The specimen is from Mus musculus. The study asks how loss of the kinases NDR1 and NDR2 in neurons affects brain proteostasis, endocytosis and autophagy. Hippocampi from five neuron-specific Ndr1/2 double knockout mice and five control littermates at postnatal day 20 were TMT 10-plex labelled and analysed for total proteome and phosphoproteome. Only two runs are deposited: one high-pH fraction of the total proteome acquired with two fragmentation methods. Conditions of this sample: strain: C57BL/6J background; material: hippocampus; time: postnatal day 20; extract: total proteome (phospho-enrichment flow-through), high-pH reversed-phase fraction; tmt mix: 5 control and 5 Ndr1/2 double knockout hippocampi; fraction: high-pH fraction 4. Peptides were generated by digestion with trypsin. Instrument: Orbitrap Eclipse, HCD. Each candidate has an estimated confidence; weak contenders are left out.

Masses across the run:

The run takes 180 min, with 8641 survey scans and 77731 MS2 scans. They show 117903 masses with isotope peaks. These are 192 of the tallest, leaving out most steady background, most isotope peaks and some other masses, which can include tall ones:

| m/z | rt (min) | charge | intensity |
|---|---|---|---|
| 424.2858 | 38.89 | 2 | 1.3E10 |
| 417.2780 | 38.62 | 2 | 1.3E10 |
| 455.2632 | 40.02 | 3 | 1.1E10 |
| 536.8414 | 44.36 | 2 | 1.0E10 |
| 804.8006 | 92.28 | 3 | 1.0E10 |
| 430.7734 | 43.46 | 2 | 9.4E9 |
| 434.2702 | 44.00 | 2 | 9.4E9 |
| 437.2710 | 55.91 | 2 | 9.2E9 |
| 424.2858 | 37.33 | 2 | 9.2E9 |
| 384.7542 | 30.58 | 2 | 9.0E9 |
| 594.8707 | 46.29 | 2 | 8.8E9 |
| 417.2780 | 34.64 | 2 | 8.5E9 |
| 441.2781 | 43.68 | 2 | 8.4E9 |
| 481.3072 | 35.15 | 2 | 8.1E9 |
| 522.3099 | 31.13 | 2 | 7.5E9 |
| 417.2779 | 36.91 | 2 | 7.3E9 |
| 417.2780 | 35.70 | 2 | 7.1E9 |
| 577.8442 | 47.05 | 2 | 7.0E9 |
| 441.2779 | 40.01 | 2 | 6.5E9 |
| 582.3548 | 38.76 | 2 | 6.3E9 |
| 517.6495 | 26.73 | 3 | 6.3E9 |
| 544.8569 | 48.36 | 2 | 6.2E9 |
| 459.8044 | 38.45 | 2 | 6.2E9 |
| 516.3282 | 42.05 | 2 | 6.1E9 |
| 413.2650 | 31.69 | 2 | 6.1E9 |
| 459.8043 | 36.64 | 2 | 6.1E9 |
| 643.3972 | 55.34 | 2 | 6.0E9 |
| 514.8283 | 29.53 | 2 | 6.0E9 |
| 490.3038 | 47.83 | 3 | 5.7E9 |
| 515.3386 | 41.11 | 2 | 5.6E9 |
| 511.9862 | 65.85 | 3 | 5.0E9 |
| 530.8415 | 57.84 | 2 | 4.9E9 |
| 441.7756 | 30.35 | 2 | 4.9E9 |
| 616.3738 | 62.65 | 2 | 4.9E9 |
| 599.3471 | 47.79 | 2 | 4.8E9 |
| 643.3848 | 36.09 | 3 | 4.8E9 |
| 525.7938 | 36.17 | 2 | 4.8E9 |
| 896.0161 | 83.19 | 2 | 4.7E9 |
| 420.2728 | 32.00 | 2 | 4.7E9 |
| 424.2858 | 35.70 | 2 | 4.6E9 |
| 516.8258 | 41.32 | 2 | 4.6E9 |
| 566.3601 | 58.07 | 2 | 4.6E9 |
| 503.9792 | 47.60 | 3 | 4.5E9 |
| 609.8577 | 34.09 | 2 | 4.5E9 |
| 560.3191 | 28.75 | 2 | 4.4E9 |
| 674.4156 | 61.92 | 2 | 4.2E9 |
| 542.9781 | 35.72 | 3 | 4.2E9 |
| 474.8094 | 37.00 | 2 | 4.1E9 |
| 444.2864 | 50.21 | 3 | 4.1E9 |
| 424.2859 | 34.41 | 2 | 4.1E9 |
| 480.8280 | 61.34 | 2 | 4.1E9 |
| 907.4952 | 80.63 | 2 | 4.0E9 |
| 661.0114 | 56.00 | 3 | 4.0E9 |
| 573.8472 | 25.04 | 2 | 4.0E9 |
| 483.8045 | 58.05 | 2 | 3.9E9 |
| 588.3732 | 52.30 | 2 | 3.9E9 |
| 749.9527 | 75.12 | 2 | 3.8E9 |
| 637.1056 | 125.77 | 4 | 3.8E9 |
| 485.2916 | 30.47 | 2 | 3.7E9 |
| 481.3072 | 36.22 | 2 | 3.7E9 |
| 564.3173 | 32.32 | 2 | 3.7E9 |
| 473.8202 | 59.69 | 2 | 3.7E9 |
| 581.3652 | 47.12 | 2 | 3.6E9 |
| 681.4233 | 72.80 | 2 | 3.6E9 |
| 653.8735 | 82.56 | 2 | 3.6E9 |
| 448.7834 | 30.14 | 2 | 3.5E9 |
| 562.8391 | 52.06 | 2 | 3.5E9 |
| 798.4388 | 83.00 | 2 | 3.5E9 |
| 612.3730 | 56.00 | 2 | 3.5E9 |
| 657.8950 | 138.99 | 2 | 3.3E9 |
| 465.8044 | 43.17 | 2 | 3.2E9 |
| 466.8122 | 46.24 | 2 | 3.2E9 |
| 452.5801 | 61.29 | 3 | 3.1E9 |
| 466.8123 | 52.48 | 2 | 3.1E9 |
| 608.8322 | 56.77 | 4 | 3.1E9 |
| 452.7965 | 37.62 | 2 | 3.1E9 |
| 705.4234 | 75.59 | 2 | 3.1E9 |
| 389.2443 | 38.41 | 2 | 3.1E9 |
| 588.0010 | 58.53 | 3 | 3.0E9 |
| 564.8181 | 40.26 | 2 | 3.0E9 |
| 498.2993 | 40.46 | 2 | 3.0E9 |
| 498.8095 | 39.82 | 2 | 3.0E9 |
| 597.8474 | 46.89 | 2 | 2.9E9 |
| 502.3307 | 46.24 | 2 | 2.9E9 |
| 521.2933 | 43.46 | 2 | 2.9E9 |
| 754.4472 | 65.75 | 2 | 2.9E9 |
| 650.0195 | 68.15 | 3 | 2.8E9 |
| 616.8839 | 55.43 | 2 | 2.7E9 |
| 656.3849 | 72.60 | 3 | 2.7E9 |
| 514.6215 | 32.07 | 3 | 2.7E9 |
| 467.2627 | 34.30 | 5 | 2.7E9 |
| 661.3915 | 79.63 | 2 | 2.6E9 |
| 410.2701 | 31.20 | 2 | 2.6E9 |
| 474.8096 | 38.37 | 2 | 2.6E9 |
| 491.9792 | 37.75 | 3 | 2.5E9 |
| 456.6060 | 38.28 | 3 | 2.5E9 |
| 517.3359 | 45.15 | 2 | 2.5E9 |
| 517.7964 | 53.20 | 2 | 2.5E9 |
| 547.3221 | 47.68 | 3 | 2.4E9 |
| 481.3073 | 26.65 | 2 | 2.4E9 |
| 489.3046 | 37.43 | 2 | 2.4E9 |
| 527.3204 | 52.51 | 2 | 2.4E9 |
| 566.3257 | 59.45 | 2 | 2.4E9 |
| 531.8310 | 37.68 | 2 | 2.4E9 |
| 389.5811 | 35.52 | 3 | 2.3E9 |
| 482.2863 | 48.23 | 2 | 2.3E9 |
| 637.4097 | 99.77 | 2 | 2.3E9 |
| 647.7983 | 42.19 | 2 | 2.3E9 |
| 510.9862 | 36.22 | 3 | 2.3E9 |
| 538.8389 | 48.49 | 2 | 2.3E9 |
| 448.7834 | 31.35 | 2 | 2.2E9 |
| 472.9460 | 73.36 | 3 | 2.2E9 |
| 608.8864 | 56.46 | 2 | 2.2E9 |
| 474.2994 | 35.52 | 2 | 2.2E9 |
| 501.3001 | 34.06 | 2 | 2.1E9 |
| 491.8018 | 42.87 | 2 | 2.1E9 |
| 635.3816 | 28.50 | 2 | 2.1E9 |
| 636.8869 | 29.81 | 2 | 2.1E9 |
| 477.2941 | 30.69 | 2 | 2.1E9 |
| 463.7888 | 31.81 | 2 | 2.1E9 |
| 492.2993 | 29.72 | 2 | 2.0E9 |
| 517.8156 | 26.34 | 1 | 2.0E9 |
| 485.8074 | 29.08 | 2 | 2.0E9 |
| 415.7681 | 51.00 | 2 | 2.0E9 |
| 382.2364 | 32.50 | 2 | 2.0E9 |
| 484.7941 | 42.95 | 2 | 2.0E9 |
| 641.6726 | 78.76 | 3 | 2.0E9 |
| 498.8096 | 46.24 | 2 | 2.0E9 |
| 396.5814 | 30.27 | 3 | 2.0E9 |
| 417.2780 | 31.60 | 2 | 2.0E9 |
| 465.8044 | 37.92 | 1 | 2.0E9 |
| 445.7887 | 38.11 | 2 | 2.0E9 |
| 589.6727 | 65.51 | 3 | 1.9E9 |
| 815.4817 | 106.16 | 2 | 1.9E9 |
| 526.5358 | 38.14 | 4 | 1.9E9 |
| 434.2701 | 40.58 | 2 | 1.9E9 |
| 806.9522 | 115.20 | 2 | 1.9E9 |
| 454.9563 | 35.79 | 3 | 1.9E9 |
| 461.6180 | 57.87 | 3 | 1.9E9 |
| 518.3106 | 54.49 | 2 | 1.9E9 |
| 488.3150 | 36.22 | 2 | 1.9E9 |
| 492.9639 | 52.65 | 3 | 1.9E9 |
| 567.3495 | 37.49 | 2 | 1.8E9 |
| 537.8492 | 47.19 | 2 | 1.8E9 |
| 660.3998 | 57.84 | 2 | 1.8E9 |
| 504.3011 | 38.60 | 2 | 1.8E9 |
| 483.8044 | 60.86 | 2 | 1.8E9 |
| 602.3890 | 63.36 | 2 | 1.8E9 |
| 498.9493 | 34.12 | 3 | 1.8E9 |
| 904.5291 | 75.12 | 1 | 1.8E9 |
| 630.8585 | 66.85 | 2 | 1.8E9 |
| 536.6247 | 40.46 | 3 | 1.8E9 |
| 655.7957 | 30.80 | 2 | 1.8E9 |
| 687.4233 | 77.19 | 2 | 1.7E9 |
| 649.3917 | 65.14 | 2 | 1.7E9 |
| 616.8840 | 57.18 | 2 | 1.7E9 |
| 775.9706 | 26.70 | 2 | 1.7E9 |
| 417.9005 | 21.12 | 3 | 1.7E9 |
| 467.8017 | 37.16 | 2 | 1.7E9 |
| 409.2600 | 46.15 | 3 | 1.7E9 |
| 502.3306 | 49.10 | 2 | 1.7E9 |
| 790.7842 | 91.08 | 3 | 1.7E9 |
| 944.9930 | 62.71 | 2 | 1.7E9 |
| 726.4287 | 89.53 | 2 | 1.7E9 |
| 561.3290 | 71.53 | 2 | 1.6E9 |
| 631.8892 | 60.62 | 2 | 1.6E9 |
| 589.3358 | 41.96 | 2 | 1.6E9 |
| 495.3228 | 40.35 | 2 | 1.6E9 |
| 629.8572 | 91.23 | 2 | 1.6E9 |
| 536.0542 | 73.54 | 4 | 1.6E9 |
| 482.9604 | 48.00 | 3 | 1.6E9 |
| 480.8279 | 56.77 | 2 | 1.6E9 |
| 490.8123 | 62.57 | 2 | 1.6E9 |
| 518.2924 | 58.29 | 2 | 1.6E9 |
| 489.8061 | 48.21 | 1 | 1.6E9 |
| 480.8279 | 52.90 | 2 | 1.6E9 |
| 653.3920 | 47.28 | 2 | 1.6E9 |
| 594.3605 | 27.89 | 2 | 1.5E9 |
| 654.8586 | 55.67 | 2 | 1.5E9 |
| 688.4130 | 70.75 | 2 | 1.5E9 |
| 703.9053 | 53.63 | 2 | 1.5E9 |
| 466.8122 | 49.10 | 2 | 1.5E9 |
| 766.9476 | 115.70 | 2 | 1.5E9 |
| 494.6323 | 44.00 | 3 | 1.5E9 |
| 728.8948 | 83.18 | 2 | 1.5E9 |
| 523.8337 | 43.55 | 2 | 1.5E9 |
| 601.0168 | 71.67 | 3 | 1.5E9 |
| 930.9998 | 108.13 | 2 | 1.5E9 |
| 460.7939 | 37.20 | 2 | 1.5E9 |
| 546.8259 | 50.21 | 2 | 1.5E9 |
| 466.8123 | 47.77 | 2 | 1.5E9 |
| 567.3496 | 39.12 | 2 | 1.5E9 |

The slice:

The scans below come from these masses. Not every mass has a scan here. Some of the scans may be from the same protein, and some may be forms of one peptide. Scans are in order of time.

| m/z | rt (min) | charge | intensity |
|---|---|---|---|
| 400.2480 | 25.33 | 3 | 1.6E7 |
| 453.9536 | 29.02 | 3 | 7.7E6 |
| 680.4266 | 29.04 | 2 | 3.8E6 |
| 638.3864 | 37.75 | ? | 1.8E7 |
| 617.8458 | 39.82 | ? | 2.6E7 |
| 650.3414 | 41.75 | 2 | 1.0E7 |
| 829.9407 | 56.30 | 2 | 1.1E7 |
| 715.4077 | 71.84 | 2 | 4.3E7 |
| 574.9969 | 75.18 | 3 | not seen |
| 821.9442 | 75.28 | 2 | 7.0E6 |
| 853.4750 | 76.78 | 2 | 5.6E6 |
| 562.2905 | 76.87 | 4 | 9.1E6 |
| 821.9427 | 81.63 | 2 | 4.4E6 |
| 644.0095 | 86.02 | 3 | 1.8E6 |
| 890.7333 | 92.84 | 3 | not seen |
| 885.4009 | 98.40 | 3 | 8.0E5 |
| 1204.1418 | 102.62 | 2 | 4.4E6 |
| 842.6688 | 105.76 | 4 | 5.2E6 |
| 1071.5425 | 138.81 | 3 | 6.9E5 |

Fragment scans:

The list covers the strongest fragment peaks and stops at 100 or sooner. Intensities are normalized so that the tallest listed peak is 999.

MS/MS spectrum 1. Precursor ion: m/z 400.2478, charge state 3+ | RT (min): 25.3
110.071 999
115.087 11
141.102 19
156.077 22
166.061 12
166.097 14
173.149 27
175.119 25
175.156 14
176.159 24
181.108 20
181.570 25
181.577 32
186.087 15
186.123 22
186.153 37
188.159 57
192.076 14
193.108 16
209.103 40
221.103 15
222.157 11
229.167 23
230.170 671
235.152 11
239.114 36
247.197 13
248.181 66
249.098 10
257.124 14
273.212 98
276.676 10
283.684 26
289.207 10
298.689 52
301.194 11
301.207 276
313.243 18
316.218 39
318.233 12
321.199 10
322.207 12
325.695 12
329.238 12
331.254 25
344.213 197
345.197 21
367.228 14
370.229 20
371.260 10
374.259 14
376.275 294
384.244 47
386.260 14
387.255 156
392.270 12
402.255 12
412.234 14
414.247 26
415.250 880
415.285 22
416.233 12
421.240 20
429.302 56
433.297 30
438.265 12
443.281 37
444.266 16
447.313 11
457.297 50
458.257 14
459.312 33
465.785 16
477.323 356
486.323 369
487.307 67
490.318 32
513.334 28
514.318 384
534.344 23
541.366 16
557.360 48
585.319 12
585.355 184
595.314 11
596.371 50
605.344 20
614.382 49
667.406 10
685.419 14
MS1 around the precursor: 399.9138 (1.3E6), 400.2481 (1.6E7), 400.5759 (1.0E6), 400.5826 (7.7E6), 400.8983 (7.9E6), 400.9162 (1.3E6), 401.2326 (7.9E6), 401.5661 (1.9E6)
Leading candidate: [TMT6plex]-ANVAHTK[TMT6plex] (0.99)
From: Ubiquitin carboxyl-terminal hydrolase 9X (Usp9x, P70398)
Fragment ions:
imm(H): 110.07
int AH-CO: 181.11
int AH: 209.10
int HT-H2O: 221.10
intact tag: 230.17
int HT: 239.11
a1: 273.21
y3-H2O++: 298.69
b1: 301.21
y1: 376.28
a2: 387.26
b6++: 412.23
b2: 415.25
y2-H2O: 459.31
y2: 477.32
a3: 486.32
b3: 514.32
a4: 557.36
b4: 585.36
y3-H2O: 596.37
y3: 614.38
y4-H2O: 667.41
y4: 685.42

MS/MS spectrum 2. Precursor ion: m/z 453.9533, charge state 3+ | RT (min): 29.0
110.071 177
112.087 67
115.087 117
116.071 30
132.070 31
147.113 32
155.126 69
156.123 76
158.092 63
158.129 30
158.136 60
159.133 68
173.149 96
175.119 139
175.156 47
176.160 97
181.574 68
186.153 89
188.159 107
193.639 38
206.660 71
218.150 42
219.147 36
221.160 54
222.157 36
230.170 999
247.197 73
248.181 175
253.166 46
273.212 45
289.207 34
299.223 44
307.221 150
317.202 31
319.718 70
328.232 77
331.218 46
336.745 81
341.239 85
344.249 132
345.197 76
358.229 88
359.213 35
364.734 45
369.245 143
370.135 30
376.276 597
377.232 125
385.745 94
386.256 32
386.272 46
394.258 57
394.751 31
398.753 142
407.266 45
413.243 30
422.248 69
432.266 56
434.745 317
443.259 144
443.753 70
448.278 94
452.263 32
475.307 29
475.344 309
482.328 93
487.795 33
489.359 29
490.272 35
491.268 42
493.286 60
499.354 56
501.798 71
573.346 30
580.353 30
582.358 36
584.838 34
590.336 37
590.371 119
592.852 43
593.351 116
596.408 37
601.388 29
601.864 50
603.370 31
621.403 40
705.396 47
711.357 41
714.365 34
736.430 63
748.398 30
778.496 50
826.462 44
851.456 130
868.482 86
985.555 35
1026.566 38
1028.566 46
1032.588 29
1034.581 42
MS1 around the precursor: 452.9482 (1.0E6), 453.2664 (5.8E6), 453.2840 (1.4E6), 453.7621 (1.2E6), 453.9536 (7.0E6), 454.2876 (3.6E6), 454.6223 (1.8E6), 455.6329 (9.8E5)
Leading candidate: [TMT6plex]-RIRDDVK[TMT6plex] (0.99)
From: Ubiquitin carboxyl-terminal hydrolase 9X (Usp9x, P70398)
Fragment ions:
imm(R-NH3): 112.09
b1++: 193.64
intact tag: 230.17
b3-NH3++: 319.72
b3++: 328.23
y1: 376.28
b4-NH3++: 377.23
b4++: 385.75
b1: 386.27
y5-H2O++: 422.25
b5-NH3++: 434.75
b5++: 443.26
precursor-NH3+++: 448.28
y2: 475.34
b2-NH3: 482.33
y6++: 487.80
b2: 499.35
y3-NH3: 573.35
y3: 590.37
y4: 705.40
b5-NH3: 868.48

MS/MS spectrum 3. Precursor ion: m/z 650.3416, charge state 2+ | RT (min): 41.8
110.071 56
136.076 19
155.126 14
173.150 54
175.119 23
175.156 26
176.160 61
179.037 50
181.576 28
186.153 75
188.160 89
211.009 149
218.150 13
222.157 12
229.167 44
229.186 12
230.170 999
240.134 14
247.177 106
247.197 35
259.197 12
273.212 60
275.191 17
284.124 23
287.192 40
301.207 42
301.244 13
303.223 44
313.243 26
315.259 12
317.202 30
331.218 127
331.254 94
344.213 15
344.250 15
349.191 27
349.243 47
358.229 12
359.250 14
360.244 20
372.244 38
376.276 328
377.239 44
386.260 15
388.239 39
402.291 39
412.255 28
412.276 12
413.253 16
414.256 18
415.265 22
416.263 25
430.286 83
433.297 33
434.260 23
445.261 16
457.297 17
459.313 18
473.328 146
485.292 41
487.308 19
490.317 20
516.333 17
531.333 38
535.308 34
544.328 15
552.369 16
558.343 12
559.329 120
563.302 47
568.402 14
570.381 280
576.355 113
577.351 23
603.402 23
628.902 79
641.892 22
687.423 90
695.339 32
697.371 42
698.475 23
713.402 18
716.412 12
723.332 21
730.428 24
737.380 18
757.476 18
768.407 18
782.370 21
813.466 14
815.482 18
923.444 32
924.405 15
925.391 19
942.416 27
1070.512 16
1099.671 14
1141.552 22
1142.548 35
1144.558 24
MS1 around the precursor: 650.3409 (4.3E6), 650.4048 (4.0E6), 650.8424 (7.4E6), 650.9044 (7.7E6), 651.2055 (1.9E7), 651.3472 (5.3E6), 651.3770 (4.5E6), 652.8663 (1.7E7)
Leading candidate: [TMT6plex]-FGEC[Carbamidomethyl]SNK[TMT6plex] (0.90)
From: Isoform 2 of Cleavage and polyadenylation specificity factor subunit 4 (Cpsf4, Q8BQZ5-2) (or a close relative)
Fragment ions:
intact tag: 230.17
a1: 349.24
y1-NH3: 359.25
y1: 376.28
b1: 377.24
b2: 434.26
y2: 490.32
a3: 535.31
b3: 563.30
y3: 577.35
a4: 695.34
b4: 723.33
y4: 737.38
y6: 923.44
b6: 924.41

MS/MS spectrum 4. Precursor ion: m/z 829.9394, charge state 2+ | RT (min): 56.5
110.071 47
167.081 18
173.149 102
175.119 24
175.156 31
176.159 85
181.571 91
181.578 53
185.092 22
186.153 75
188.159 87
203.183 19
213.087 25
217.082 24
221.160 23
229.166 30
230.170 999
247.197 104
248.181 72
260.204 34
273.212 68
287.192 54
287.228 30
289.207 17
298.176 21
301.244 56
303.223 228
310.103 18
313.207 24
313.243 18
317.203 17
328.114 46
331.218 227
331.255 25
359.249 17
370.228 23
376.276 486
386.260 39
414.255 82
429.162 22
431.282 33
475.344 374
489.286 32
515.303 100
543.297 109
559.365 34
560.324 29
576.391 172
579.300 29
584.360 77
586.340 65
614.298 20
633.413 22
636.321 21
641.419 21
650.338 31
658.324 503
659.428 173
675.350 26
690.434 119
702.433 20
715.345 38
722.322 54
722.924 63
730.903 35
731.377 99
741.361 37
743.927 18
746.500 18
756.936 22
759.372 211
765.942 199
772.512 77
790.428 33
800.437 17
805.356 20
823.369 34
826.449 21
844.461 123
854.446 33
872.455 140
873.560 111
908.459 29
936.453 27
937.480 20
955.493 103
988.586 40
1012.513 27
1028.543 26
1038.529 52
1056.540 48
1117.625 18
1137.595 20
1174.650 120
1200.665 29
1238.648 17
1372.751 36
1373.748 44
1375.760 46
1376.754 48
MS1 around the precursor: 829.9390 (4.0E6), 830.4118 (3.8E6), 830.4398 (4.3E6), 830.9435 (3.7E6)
Leading candidate: [TMT6plex]-TM[Oxidation]EDTLM[Oxidation]TVK[TMT6plex] (0.99)
From: Arfaptin-2 (Arfip2, Q8K221)
Fragment ions:
intact tag: 230.17
a1: 303.22
b1: 331.22
y1-NH3: 359.25
y1: 376.28
b2-CH4SO: 414.26
y2: 475.34
b3-CH4SO: 543.30
y3-NH3: 559.37
y3: 576.39
a3: 579.30
b4-CH4SO: 658.32
y4-CH4SO: 659.43
b4: 722.32
b5-CH4SO: 759.37
y5-CH4SO: 772.51
b5-H2O: 805.36
b5: 823.37
b6-CH4SO: 872.46
y6-CH4SO: 873.56
a6: 908.46
b6: 936.45
y7-CH4SO: 988.59
y8-CH4SO: 1117.63

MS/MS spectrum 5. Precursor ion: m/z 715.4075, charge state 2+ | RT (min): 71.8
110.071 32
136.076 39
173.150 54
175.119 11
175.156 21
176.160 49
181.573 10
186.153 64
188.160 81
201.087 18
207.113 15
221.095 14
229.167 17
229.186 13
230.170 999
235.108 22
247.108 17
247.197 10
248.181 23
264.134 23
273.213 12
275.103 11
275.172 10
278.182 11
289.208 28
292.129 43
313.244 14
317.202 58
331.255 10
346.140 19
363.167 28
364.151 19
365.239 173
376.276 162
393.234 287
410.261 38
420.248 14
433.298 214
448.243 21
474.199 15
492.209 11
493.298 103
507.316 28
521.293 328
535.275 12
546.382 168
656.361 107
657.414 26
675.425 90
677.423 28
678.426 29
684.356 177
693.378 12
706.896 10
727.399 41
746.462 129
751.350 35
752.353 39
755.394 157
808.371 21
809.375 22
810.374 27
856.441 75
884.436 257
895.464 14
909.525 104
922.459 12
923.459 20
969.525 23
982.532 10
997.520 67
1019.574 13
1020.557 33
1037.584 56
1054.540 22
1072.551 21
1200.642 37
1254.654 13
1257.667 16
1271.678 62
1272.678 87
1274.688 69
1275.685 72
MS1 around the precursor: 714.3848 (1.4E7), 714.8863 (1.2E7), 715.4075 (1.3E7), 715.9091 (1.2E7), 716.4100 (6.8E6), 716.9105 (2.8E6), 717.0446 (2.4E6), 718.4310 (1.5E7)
Leading candidate: [TMT6plex]-YQYAELGK[TMT6plex] (0.99)
From: Ubiquitin carboxyl-terminal hydrolase 9X (Usp9x, P70398)
Fragment ions:
imm(Y): 136.08
int AE: 201.09
int YA-CO: 207.11
intact tag: 230.17
int YA: 235.11
int QY-CO: 264.13
int QY: 292.13
int YAE-H2O: 346.14
int QYA: 363.17
int YAE: 364.15
a1: 365.24
y1: 376.28
b1: 393.23
y2: 433.30
int QYAE: 492.21
a2: 493.30
b2: 521.29
y3: 546.38
a3: 656.36
y4-H2O: 657.41
y4: 675.43
b3: 684.36
precursor-NH3++: 706.90
a4: 727.40
y5: 746.46
b4: 755.39
a5: 856.44
b5: 884.44
y6: 909.53
a6: 969.53
b6: 997.52
y7-H2O: 1019.57
y7-NH3: 1020.56
y7: 1037.58
b7: 1054.54
Likely interfering peptide: [TMT6plex]-SMSTDGLMK[TMT6plex], charge 2, m/z 714.39; its peaks: b2 448.24, y2 507.32, b3 535.28, y4 677.42, b5 751.35, b6 808.37

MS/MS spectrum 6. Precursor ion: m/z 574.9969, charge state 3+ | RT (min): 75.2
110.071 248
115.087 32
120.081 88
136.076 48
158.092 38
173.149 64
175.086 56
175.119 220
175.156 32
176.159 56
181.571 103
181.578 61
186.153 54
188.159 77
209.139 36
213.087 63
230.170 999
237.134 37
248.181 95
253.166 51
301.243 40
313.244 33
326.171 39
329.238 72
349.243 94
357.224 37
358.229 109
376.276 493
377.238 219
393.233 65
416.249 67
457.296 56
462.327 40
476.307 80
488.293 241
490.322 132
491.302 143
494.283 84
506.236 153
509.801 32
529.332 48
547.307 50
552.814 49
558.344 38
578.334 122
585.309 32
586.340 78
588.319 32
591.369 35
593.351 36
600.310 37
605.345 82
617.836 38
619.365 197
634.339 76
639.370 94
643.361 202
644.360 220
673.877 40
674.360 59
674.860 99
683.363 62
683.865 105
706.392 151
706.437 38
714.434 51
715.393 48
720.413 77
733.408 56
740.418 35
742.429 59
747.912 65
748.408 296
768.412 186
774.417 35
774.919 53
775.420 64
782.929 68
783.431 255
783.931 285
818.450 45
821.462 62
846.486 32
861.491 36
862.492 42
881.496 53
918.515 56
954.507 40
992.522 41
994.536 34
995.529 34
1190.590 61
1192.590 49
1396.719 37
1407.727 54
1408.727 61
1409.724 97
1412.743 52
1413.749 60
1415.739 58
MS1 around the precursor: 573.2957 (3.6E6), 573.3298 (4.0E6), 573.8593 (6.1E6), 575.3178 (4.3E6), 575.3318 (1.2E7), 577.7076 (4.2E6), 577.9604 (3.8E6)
Leading candidate: [TMT6plex]-FIEELRTNDK[TMT6plex] (0.99)
From: Ubiquitin carboxyl-terminal hydrolase 9X (Usp9x, P70398)
Fragment ions:
imm(F): 120.08
intact tag: 230.17
a1: 349.24
y1: 376.28
b1: 377.24
a2: 462.33
y6++: 488.29
b2: 490.32
y2: 491.30
y7++: 552.81
y3-NH3: 588.32
a3: 591.37
y3: 605.35
b3: 619.37
y9++: 673.88
b9++: 674.36
y4: 706.39
a4: 720.41
b4: 748.41
b5: 861.49
y5: 862.49

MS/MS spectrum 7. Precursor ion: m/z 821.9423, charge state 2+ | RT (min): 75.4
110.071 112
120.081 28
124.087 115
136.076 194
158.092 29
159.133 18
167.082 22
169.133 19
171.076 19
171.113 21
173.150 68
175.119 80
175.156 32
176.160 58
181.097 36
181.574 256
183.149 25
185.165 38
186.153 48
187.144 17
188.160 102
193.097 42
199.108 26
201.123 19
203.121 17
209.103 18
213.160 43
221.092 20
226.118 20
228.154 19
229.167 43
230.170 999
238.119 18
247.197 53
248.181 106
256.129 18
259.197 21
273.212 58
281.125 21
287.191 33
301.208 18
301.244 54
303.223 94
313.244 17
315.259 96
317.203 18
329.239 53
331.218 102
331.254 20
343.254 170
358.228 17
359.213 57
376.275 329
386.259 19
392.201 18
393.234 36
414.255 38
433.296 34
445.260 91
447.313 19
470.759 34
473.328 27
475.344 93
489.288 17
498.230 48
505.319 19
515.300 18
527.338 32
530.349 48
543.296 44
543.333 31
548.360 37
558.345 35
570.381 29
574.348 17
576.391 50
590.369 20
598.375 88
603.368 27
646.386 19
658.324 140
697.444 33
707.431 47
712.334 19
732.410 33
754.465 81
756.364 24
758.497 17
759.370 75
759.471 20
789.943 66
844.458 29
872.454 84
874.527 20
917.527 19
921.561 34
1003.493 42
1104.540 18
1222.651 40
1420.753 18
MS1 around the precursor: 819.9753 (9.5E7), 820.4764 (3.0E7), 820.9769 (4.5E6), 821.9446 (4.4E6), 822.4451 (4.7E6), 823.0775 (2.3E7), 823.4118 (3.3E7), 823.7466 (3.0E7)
Against scan 4, this peptide measures about 15.99 Da lighter. The peaks in common include that scan's b1, y1, y2 and y3.
Leading candidate: [TMT6plex]-TM[Oxidation]EDTLMTVK[TMT6plex] (0.90)
From: Arfaptin-2 (Arfip2, Q8K221)
Fragment ions:
intact tag: 230.17
a1: 303.22
b1: 331.22
y1: 376.28
b2-CH4SO: 414.26
y2: 475.34
b3-CH4SO: 543.30
y3: 576.39
b4-CH4SO: 658.32
y4: 707.43
b5-CH4SO: 759.37
precursor-CH4SO++: 789.94
b6-CH4SO: 872.45
y6: 921.56
b7-CH4SO: 1003.49
b8-CH4SO: 1104.54

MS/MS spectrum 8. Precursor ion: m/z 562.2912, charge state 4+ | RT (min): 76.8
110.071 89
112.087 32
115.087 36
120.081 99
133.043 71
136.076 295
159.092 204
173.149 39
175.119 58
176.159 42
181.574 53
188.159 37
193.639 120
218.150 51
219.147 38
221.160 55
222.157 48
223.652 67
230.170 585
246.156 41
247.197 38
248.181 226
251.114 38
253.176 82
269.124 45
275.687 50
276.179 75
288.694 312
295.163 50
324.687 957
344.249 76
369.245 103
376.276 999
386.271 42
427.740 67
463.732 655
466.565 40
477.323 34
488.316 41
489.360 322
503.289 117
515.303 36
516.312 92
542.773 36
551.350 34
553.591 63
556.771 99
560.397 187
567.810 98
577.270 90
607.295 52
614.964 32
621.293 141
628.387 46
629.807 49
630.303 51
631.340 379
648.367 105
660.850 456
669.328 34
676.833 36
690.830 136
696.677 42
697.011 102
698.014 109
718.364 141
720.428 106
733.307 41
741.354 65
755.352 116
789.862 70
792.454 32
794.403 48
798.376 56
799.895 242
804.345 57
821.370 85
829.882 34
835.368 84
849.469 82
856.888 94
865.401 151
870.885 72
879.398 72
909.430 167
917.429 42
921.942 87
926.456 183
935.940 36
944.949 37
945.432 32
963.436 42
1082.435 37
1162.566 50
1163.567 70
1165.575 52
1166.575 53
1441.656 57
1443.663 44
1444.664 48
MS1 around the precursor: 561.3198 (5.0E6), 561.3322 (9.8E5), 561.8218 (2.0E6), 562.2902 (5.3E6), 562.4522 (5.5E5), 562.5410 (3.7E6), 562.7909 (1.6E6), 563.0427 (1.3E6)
Leading candidate: [TMT6plex]-RFDYDWEREC[Carbamidomethyl]AIK[TMT6plex] (0.99)
From: Ubiquitin carboxyl-terminal hydrolase 9X (Usp9x, P70398) (or a close relative)
Fragment ions:
imm(R-NH3): 112.09
imm(F): 120.08
imm(C(cam)): 133.04
imm(Y): 136.08
imm(W): 159.09
b1++: 193.64
intact tag: 230.17
b3++: 324.69
y1: 376.28
b1: 386.27
b5++: 463.73
b8+++: 466.57
y2: 489.36
y6++: 503.29
b2-NH3: 516.31
b6++: 556.77
y3: 560.40
y7++: 567.81
b7++: 621.29
b3-NH3: 631.34
b3: 648.37
y8++: 660.85
b8-NH3++: 690.83
y9++: 718.36
y4: 720.43
b9-NH3++: 755.35
b4-NH3: 794.40
y10++: 799.90
b10-NH3++: 835.37
y5: 849.47
b11-NH3++: 870.89
b11++: 879.40
b5-NH3: 909.43
y12-H2O++: 921.94
b5: 926.46
b12++: 935.94

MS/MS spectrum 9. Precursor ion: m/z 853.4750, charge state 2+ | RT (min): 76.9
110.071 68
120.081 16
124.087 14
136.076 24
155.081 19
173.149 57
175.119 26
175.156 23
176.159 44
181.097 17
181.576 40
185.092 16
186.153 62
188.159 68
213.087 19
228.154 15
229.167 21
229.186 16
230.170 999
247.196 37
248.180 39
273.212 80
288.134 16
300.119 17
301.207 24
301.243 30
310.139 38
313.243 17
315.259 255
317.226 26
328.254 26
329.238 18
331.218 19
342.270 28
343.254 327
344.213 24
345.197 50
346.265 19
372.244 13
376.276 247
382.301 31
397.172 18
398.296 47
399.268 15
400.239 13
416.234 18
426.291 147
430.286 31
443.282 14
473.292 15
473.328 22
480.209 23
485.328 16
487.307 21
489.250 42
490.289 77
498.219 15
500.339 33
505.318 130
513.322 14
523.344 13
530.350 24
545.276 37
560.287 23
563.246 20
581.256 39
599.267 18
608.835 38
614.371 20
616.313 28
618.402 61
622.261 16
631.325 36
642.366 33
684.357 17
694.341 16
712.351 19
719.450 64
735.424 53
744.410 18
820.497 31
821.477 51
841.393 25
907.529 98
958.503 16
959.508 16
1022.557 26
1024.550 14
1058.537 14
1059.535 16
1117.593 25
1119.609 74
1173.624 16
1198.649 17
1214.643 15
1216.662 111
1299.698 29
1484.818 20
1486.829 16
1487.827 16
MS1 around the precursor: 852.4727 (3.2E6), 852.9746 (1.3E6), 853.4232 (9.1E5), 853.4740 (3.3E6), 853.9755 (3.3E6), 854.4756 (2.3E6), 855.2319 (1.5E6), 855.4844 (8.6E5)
Leading candidate: [TMT6plex]-LM[Oxidation]PPDSTTIEK[TMT6plex] (0.99)
From: Ubiquitin carboxyl-terminal hydrolase 9X (Usp9x, P70398)
Fragment ions:
intact tag: 230.17
int PDS: 300.12
int PPD: 310.14
a1: 315.26
b1: 343.25
y1: 376.28
int PPDS: 397.17
b2-CH4SO: 426.29
y2-H2O: 487.31
b2: 490.29
int PPDST: 498.22
y2: 505.32
b3-CH4SO: 523.34
int PPDSTT: 599.27
y9++: 608.84
y3: 618.40
y4: 719.45
b5-CH4SO: 735.42
y5: 820.50
precursor-CH4SO++: 821.48
y6: 907.53
y7: 1022.56
b8-CH4SO: 1024.55
y8: 1119.61
y9-H2O: 1198.65
y9: 1216.66
y10-CH4SO: 1299.70

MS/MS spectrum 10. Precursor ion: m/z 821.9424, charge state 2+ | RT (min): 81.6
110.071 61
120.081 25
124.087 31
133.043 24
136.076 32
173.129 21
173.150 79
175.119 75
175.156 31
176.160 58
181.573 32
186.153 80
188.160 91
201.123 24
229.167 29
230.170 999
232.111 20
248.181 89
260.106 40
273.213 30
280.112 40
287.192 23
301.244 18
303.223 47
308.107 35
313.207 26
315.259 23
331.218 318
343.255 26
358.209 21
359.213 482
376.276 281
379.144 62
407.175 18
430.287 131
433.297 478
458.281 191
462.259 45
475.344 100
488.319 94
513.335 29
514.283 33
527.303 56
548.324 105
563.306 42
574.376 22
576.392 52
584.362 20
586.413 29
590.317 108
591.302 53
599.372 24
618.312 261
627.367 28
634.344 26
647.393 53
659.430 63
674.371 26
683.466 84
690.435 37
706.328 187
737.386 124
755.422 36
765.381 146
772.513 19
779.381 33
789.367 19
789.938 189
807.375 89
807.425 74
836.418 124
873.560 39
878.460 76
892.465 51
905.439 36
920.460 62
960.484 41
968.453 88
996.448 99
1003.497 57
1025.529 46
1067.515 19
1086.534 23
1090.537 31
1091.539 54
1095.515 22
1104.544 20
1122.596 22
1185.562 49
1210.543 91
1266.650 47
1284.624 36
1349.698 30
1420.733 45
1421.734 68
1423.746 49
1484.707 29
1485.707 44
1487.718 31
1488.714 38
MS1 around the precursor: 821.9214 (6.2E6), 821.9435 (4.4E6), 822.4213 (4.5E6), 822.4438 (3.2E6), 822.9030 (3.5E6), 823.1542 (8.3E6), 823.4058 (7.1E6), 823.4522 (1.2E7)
Same precursor as scan 7, but 6 min later. A modification may sit on another residue here, which would move the fragments between the two sites. Shared peaks include scan 7's b1, y1, y2 and y3.
Leading candidate: [TMT6plex]-TMEDTLM[Oxidation]TVK[TMT6plex] (0.99)
From: Arfaptin-2 (Arfip2, Q8K221)
Fragment ions:
intact tag: 230.17
a1: 303.22
b1: 331.22
y1: 376.28
b2: 462.26
y2: 475.34
a3: 563.31
y3: 576.39
b3: 591.30
y4-CH4SO: 659.43
b4: 706.33
y5-CH4SO: 772.51
a5: 779.38
b5-H2O: 789.37
b5: 807.38
y6-CH4SO: 873.56
a6: 892.47
b6: 920.46
b7-CH4SO: 1003.50
b8-CH4SO: 1104.54

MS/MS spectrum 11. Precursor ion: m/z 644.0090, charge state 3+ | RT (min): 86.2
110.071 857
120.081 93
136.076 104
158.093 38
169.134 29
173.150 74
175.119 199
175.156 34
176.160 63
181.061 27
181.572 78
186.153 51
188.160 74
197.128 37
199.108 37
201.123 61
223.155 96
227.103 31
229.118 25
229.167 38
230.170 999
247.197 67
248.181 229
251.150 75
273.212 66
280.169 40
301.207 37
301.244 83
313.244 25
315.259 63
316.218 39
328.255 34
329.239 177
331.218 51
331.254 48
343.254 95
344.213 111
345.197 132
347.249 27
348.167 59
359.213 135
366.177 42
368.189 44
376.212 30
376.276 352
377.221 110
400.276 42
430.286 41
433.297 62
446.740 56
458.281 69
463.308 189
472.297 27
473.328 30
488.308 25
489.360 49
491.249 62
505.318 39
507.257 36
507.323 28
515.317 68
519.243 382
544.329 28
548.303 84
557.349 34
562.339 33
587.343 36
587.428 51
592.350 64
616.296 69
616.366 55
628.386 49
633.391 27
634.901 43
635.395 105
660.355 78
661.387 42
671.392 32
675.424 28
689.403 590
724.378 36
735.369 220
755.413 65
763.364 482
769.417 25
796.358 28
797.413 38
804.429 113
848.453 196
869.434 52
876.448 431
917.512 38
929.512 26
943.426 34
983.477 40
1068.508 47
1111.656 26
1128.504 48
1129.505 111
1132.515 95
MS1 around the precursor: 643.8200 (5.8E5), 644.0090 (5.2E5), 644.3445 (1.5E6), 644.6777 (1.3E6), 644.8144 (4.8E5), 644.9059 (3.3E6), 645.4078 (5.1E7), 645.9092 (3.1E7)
Leading candidate: [TMT6plex]-EC[Carbamidomethyl]PFLHIDPESK[TMT6plex] (0.99)
From: Isoform 2 of Cleavage and polyadenylation specificity factor subunit 4 (Cpsf4, Q8BQZ5-2) (or a close relative)
Fragment ions:
imm(H): 110.07
imm(F): 120.08
int PE-CO: 199.11
int ID-CO: 201.12
y2-H2O++: 223.16
int PE: 227.10
int ID: 229.12
intact tag: 230.17
int LH: 251.15
a1: 331.22
b1: 359.21
int HID: 366.18
y1: 376.28
y2: 463.31
a2: 491.25
b6++: 507.26
b2: 519.24
y3: 592.35
b3: 616.30
y4-H2O: 671.39
y4: 689.40
a4: 735.37
b4: 763.36
y5: 804.43
a5: 848.45
b5: 876.45
y6: 917.51

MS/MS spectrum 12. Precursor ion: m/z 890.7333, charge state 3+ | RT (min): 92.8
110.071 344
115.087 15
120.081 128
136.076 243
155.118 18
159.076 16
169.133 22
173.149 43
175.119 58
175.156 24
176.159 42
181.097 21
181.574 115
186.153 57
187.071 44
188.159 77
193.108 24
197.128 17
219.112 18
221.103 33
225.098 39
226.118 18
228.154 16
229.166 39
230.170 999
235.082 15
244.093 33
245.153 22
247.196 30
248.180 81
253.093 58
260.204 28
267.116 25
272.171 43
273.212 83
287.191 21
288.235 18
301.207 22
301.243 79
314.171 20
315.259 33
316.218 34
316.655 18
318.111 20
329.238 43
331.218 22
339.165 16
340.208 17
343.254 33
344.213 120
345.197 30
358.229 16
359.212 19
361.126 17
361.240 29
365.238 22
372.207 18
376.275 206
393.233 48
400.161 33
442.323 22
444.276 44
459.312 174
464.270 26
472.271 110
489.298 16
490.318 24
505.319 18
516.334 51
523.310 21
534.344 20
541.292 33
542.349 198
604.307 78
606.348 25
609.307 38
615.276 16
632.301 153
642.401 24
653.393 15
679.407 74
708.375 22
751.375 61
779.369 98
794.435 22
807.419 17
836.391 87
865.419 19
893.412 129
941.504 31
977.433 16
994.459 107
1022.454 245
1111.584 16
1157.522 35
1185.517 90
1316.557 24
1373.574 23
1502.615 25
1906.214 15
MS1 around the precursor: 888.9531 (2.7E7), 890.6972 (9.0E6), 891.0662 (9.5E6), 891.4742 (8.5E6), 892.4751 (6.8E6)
Leading candidate: [TMT6plex]-NQC[Carbamidomethyl]FGGEYMGEVFDHM[Oxidation]M[Oxidation]K[TMT6plex] (0.98)
From: Ubiquitin carboxyl-terminal hydrolase 9X (Usp9x, P70398) (or a close relative)
Fragment ions:
imm(H): 110.07
imm(F): 120.08
imm(Y): 136.08
intact tag: 230.17
int GGE: 244.09
a1: 316.22
int MGE: 318.11
b1: 344.21
y1: 376.28
int FDH: 400.16
a2: 444.28
y2-CH4SO: 459.31
b2: 472.27
y2: 523.31
a3: 604.31
y3-CH4SO: 606.35
b3-NH3: 615.28
b3: 632.30
a4: 751.38
b4: 779.37
b5: 836.39
a6: 865.42
b6: 893.41
a7: 994.46
b7: 1022.45
a8: 1157.52
b8: 1185.52
b9: 1316.56
b10: 1373.57
b11: 1502.62

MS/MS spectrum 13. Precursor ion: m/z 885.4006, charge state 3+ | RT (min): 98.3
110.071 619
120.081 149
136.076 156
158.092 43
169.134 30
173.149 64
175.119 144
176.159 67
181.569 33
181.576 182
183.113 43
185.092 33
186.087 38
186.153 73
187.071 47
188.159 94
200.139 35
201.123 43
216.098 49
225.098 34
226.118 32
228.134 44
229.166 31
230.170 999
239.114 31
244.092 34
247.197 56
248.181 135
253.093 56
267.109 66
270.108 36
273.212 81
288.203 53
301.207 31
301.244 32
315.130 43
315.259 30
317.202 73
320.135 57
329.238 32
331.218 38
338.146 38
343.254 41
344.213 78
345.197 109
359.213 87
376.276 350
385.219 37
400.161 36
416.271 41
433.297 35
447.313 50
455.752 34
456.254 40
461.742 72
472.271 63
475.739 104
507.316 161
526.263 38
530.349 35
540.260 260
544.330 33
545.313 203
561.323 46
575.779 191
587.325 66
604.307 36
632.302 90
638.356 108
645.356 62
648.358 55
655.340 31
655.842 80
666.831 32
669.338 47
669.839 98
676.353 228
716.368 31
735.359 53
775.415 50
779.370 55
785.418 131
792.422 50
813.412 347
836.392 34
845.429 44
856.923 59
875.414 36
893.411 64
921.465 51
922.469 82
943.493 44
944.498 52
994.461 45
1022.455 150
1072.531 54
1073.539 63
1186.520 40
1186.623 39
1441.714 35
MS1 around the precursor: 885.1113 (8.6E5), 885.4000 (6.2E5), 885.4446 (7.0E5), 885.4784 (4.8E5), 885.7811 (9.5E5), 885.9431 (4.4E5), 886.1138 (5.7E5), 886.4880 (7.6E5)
Compared with scan 12, this peptide measures about 16.00 Da lighter. Shared peaks include scan 12's b1, b2, b3, b4, b5, b6, b7 and y1. Moved by the same mass: that scan's y2 to 507.32.
Leading candidate: [TMT6plex]-NQC[Carbamidomethyl]FGGEYM[Oxidation]GEVFDHMMK[TMT6plex] (0.98)
From: Ubiquitin carboxyl-terminal hydrolase 9X (Usp9x, P70398) (or a close relative)
Fragment ions:
imm(H): 110.07
imm(F): 120.08
imm(Y): 136.08
intact tag: 230.17
int GGE: 244.09
b1: 344.21
y1: 376.28
int FDH: 400.16
b2: 472.27
y2: 507.32
a3: 604.31
b3: 632.30
y3: 638.36
y4: 775.42
b4: 779.37
b5: 836.39
b6: 893.41
a7: 994.46
b7: 1022.46
Likely interfering peptide: [TMT6plex]-EFRFEPSSQMIEVQEGQNLR, charge 3, m/z 885.11; its peaks: y1 175.12, y2 288.20, y5 587.33, y6 716.37, y8 943.49, y9 1072.53

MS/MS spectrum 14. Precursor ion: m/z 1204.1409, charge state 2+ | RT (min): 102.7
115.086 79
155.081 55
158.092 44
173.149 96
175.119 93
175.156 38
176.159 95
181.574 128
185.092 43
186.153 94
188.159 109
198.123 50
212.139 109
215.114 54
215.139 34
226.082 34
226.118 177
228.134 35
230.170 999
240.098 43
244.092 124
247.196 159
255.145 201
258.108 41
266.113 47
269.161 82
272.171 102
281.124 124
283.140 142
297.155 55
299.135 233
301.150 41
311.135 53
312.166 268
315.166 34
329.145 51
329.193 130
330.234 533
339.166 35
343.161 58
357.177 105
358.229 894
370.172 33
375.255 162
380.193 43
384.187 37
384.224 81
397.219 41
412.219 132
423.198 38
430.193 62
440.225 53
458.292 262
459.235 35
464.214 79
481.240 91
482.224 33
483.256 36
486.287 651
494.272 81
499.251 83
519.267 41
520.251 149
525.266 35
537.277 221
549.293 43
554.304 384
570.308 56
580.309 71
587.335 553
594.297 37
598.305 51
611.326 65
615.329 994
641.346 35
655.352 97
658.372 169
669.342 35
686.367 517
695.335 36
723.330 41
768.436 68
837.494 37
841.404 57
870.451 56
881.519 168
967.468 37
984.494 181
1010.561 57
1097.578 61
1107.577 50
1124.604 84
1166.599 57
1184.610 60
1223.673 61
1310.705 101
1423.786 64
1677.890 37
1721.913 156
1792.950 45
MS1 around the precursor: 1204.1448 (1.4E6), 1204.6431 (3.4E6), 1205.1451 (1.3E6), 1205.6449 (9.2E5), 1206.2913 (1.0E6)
Leading candidate: [TMT6plex]-QQEAPSNLSVNELLTPQGPR (0.99)
From: non-specific serine/threonine protein kinase (Araf, Q8CAD1)
Fragment ions:
int GP: 155.08
y1-NH3: 158.09
y1: 175.12
int PS: 185.09
int PQ-CO: 198.12
int LT: 215.14
int NE-H2O: 226.08
int PQ: 226.12
int NL: 228.13
intact tag: 230.17
int QE-H2O: 240.10
int NE: 244.09
y2-NH3: 255.15
int QE: 258.11
y2: 272.17
int PSN-H2O: 281.12
int PQG: 283.14
int SNL-H2O: 297.16
int PSN: 299.14
int SVN: 301.15
int QEA-H2O: 311.14
y3-NH3: 312.17
int SNL: 315.17
int QEA: 329.15
y3: 329.19
a1: 330.23
int NEL-H2O: 339.17
int VNE: 343.16
int NEL: 357.18
b1: 358.23
int APSN: 370.17
int PQGP: 380.19
int TPQG: 384.19
int PSNL: 412.22
int SVNE: 430.19
y4-NH3: 440.23
a2: 458.29
b2: 486.29
int PSNLS: 499.25
y5-NH3: 537.28
y5: 554.30
a3: 587.34
b3-NH3: 598.31
b3: 615.33
y6: 655.35
a4: 658.37
b4-NH3: 669.34
b4: 686.37
y7: 768.44
b6: 870.45
y8: 881.52
b7-NH3: 967.47
b7: 984.49
y9: 1010.56
b8: 1097.58
y10-NH3: 1107.58
y10: 1124.60
b9-H2O: 1166.60
b9: 1184.61
y11: 1223.67
y12: 1310.71
y13: 1423.79
y16: 1721.91
y17: 1792.95

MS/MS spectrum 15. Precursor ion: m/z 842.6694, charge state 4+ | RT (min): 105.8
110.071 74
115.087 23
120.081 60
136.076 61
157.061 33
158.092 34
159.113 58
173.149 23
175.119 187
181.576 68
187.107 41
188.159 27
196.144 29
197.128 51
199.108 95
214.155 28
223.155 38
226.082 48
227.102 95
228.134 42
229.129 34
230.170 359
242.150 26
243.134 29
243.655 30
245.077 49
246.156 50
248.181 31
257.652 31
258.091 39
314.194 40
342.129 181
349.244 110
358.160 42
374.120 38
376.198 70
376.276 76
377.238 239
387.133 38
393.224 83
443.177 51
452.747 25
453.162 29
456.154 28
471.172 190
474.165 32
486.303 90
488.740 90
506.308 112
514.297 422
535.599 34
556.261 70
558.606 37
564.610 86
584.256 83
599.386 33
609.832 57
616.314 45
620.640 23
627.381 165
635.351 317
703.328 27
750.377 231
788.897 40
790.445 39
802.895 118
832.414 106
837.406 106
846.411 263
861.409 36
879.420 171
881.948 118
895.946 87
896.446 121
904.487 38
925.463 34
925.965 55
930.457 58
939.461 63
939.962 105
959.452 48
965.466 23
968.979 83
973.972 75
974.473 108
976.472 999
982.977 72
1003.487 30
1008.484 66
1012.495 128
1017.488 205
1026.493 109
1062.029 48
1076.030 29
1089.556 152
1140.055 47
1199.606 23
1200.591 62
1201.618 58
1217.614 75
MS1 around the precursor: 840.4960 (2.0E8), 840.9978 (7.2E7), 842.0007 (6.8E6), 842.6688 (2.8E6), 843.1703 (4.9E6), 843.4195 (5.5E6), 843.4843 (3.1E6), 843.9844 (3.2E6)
Leading candidate: [TMT6plex]-FHIYNGTRPC[Carbamidomethyl]ESVSSSVQLPEDELFAR (0.99)
From: Ubiquitin carboxyl-terminal hydrolase 9X (Usp9x, P70398)
Fragment ions:
imm(H): 110.07
imm(F): 120.08
imm(Y): 136.08
y1-NH3: 158.09
int SV-CO: 159.11
y1: 175.12
int SV: 187.11
int PE-CO: 199.11
int QL-CO: 214.16
int PE: 227.10
int VQ: 228.13
y2-NH3: 229.13
intact tag: 230.17
int QL: 242.15
int EL: 243.13
int ED: 245.08
y2: 246.16
b2++: 257.65
int PC[Carbamidomethyl]: 258.09
b3++: 314.19
int PED: 342.13
a1: 349.24
int DEL: 358.16
int EDE: 374.12
y3-NH3: 376.20
b1: 377.24
int PC[Carbamidomethyl]E: 387.13
y3: 393.22
b5++: 452.75
int PEDE: 471.17
int PC[Carbamidomethyl]ES: 474.17
a2: 486.30
y8++: 488.74
y4: 506.31
b2: 514.30
b11+++: 535.60
b12+++: 564.61
int PEDEL: 584.26
a3: 599.39
b8++: 609.83
b3: 627.38
y5: 635.35
y6: 750.38
b4: 790.45
b11++: 802.90
b12-H2O++: 837.41
b12++: 846.41
y7-H2O: 861.41
y7: 879.42
b13++: 895.95
b13++ M+1: 896.45
b5: 904.49
b14-H2O++: 930.46
b14++: 939.46
b14++ M+1: 939.96
y8-NH3: 959.45
b15-H2O++: 973.97
b15-NH3++: 974.47
y8: 976.47
b15++: 982.98
b16-H2O++: 1017.49
b16++: 1026.49
b17++: 1076.03
y9: 1089.56
b18++: 1140.06
y10-H2O: 1199.61
y10-NH3: 1200.59
y10: 1217.61

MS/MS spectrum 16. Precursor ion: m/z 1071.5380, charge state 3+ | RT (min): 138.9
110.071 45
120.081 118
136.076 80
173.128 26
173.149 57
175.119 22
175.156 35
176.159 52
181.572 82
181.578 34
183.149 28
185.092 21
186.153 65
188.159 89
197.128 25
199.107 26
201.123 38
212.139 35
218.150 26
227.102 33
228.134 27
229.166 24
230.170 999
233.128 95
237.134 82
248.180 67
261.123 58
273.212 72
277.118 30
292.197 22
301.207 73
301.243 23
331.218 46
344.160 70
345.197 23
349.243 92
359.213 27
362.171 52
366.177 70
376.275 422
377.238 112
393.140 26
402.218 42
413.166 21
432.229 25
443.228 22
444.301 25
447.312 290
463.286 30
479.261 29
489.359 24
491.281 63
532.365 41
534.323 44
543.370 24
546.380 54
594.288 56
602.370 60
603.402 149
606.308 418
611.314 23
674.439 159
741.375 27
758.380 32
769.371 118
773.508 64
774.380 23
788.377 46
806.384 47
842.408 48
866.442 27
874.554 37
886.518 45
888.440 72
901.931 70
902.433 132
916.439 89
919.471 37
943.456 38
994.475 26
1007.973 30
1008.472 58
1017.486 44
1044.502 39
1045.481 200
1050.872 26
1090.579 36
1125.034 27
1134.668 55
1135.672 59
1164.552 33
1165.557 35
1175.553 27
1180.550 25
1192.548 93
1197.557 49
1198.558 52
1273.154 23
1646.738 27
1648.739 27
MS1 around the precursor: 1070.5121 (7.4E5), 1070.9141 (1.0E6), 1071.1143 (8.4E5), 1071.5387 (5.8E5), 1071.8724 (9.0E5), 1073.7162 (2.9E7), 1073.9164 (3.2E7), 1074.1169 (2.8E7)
Leading candidate: [TMT6plex]-FNDYFEFPRELDM[Oxidation]EPYTVAGVAK[TMT6plex] (0.99)
From: Ubiquitin carboxyl-terminal hydrolase 9X (Usp9x, P70398)
Fragment ions:
imm(F): 120.08
imm(Y): 136.08
int VAG: 228.13
intact tag: 230.17
int PYT-H2O: 344.16
a1: 349.24
int PYT: 362.17
y1: 376.28
b1: 377.24
int NDY: 393.14
y2: 447.31
a2: 463.29
b2: 491.28
y3: 546.38
y4: 603.40
b3: 606.31
int PRELD: 611.31
y5: 674.44
a4: 741.38
b4: 769.37
y6: 773.51
y7: 874.55
a5: 888.44
b12++: 901.93
b12++ M+1: 902.43
b5: 916.44
a6: 1017.49
b6: 1045.48
y9: 1134.67
y9 M+1: 1135.67
a7: 1164.55
a7 M+1: 1165.56
b7: 1192.55

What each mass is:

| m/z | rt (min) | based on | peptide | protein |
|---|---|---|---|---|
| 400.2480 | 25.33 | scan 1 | [TMT6plex]-ANVAHTK[TMT6plex] | Usp9x |
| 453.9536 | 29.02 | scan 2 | [TMT6plex]-RIRDDVK[TMT6plex] | Usp9x |
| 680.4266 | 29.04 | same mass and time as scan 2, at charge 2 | [TMT6plex]-RIRDDVK[TMT6plex] | Usp9x |
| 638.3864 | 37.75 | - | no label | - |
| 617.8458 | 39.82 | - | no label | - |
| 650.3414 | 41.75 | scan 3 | [TMT6plex]-FGEC[Carbamidomethyl]SNK[TMT6plex] | Cpsf4 (or a close relative) |
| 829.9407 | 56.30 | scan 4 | [TMT6plex]-TM[Oxidation]EDTLM[Oxidation]TVK[TMT6plex] | Arfip2 |
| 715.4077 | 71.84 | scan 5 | [TMT6plex]-YQYAELGK[TMT6plex] | Usp9x |
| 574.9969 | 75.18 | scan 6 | [TMT6plex]-FIEELRTNDK[TMT6plex] | Usp9x |
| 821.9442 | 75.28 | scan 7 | [TMT6plex]-TM[Oxidation]EDTLMTVK[TMT6plex] | Arfip2 |
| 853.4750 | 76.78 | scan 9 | [TMT6plex]-LM[Oxidation]PPDSTTIEK[TMT6plex] | Usp9x |
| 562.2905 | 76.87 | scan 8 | [TMT6plex]-RFDYDWEREC[Carbamidomethyl]AIK[TMT6plex] | Usp9x (or a close relative) |
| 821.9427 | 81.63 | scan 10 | [TMT6plex]-TMEDTLM[Oxidation]TVK[TMT6plex] | Arfip2 |
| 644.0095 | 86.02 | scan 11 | [TMT6plex]-EC[Carbamidomethyl]PFLHIDPESK[TMT6plex] | Cpsf4 (or a close relative) |
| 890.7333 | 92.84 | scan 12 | [TMT6plex]-NQC[Carbamidomethyl]FGGEYMGEVFDHM[Oxidation]M[Oxidation]K[TMT6plex] | Usp9x (or a close relative) |
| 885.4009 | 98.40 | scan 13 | [TMT6plex]-NQC[Carbamidomethyl]FGGEYM[Oxidation]GEVFDHMMK[TMT6plex] | Usp9x (or a close relative) |
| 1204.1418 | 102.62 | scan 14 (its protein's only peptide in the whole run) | [TMT6plex]-QQEAPSNLSVNELLTPQGPR | Araf (rests on one peptide) |
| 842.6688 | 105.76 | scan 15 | [TMT6plex]-FHIYNGTRPC[Carbamidomethyl]ESVSSSVQLPEDELFAR | Usp9x |
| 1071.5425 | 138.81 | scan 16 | [TMT6plex]-FNDYFEFPRELDM[Oxidation]EPYTVAGVAK[TMT6plex] | Usp9x |

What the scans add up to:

- Scans 1, 2, 5, 6, 8, 9, 12, 13, 15 and 16: 9 peptides of Ubiquitin carboxyl-terminal hydrolase 9X (Usp9x, P70398). These scans cover residues 184-210, 555-564, 925-931, 1046-1056, 1409-1415, 1799-1834, 1918-1935 and 2220-2227 of its 2559 residues. 2 of the peptides could also come from a close relative.
- Scans 3 and 11: 2 peptides of Isoform 2 of Cleavage and polyadenylation specificity factor subunit 4 (Cpsf4, Q8BQZ5-2). These scans cover residues 102-120 of its 221 residues. Each could also come from a close relative.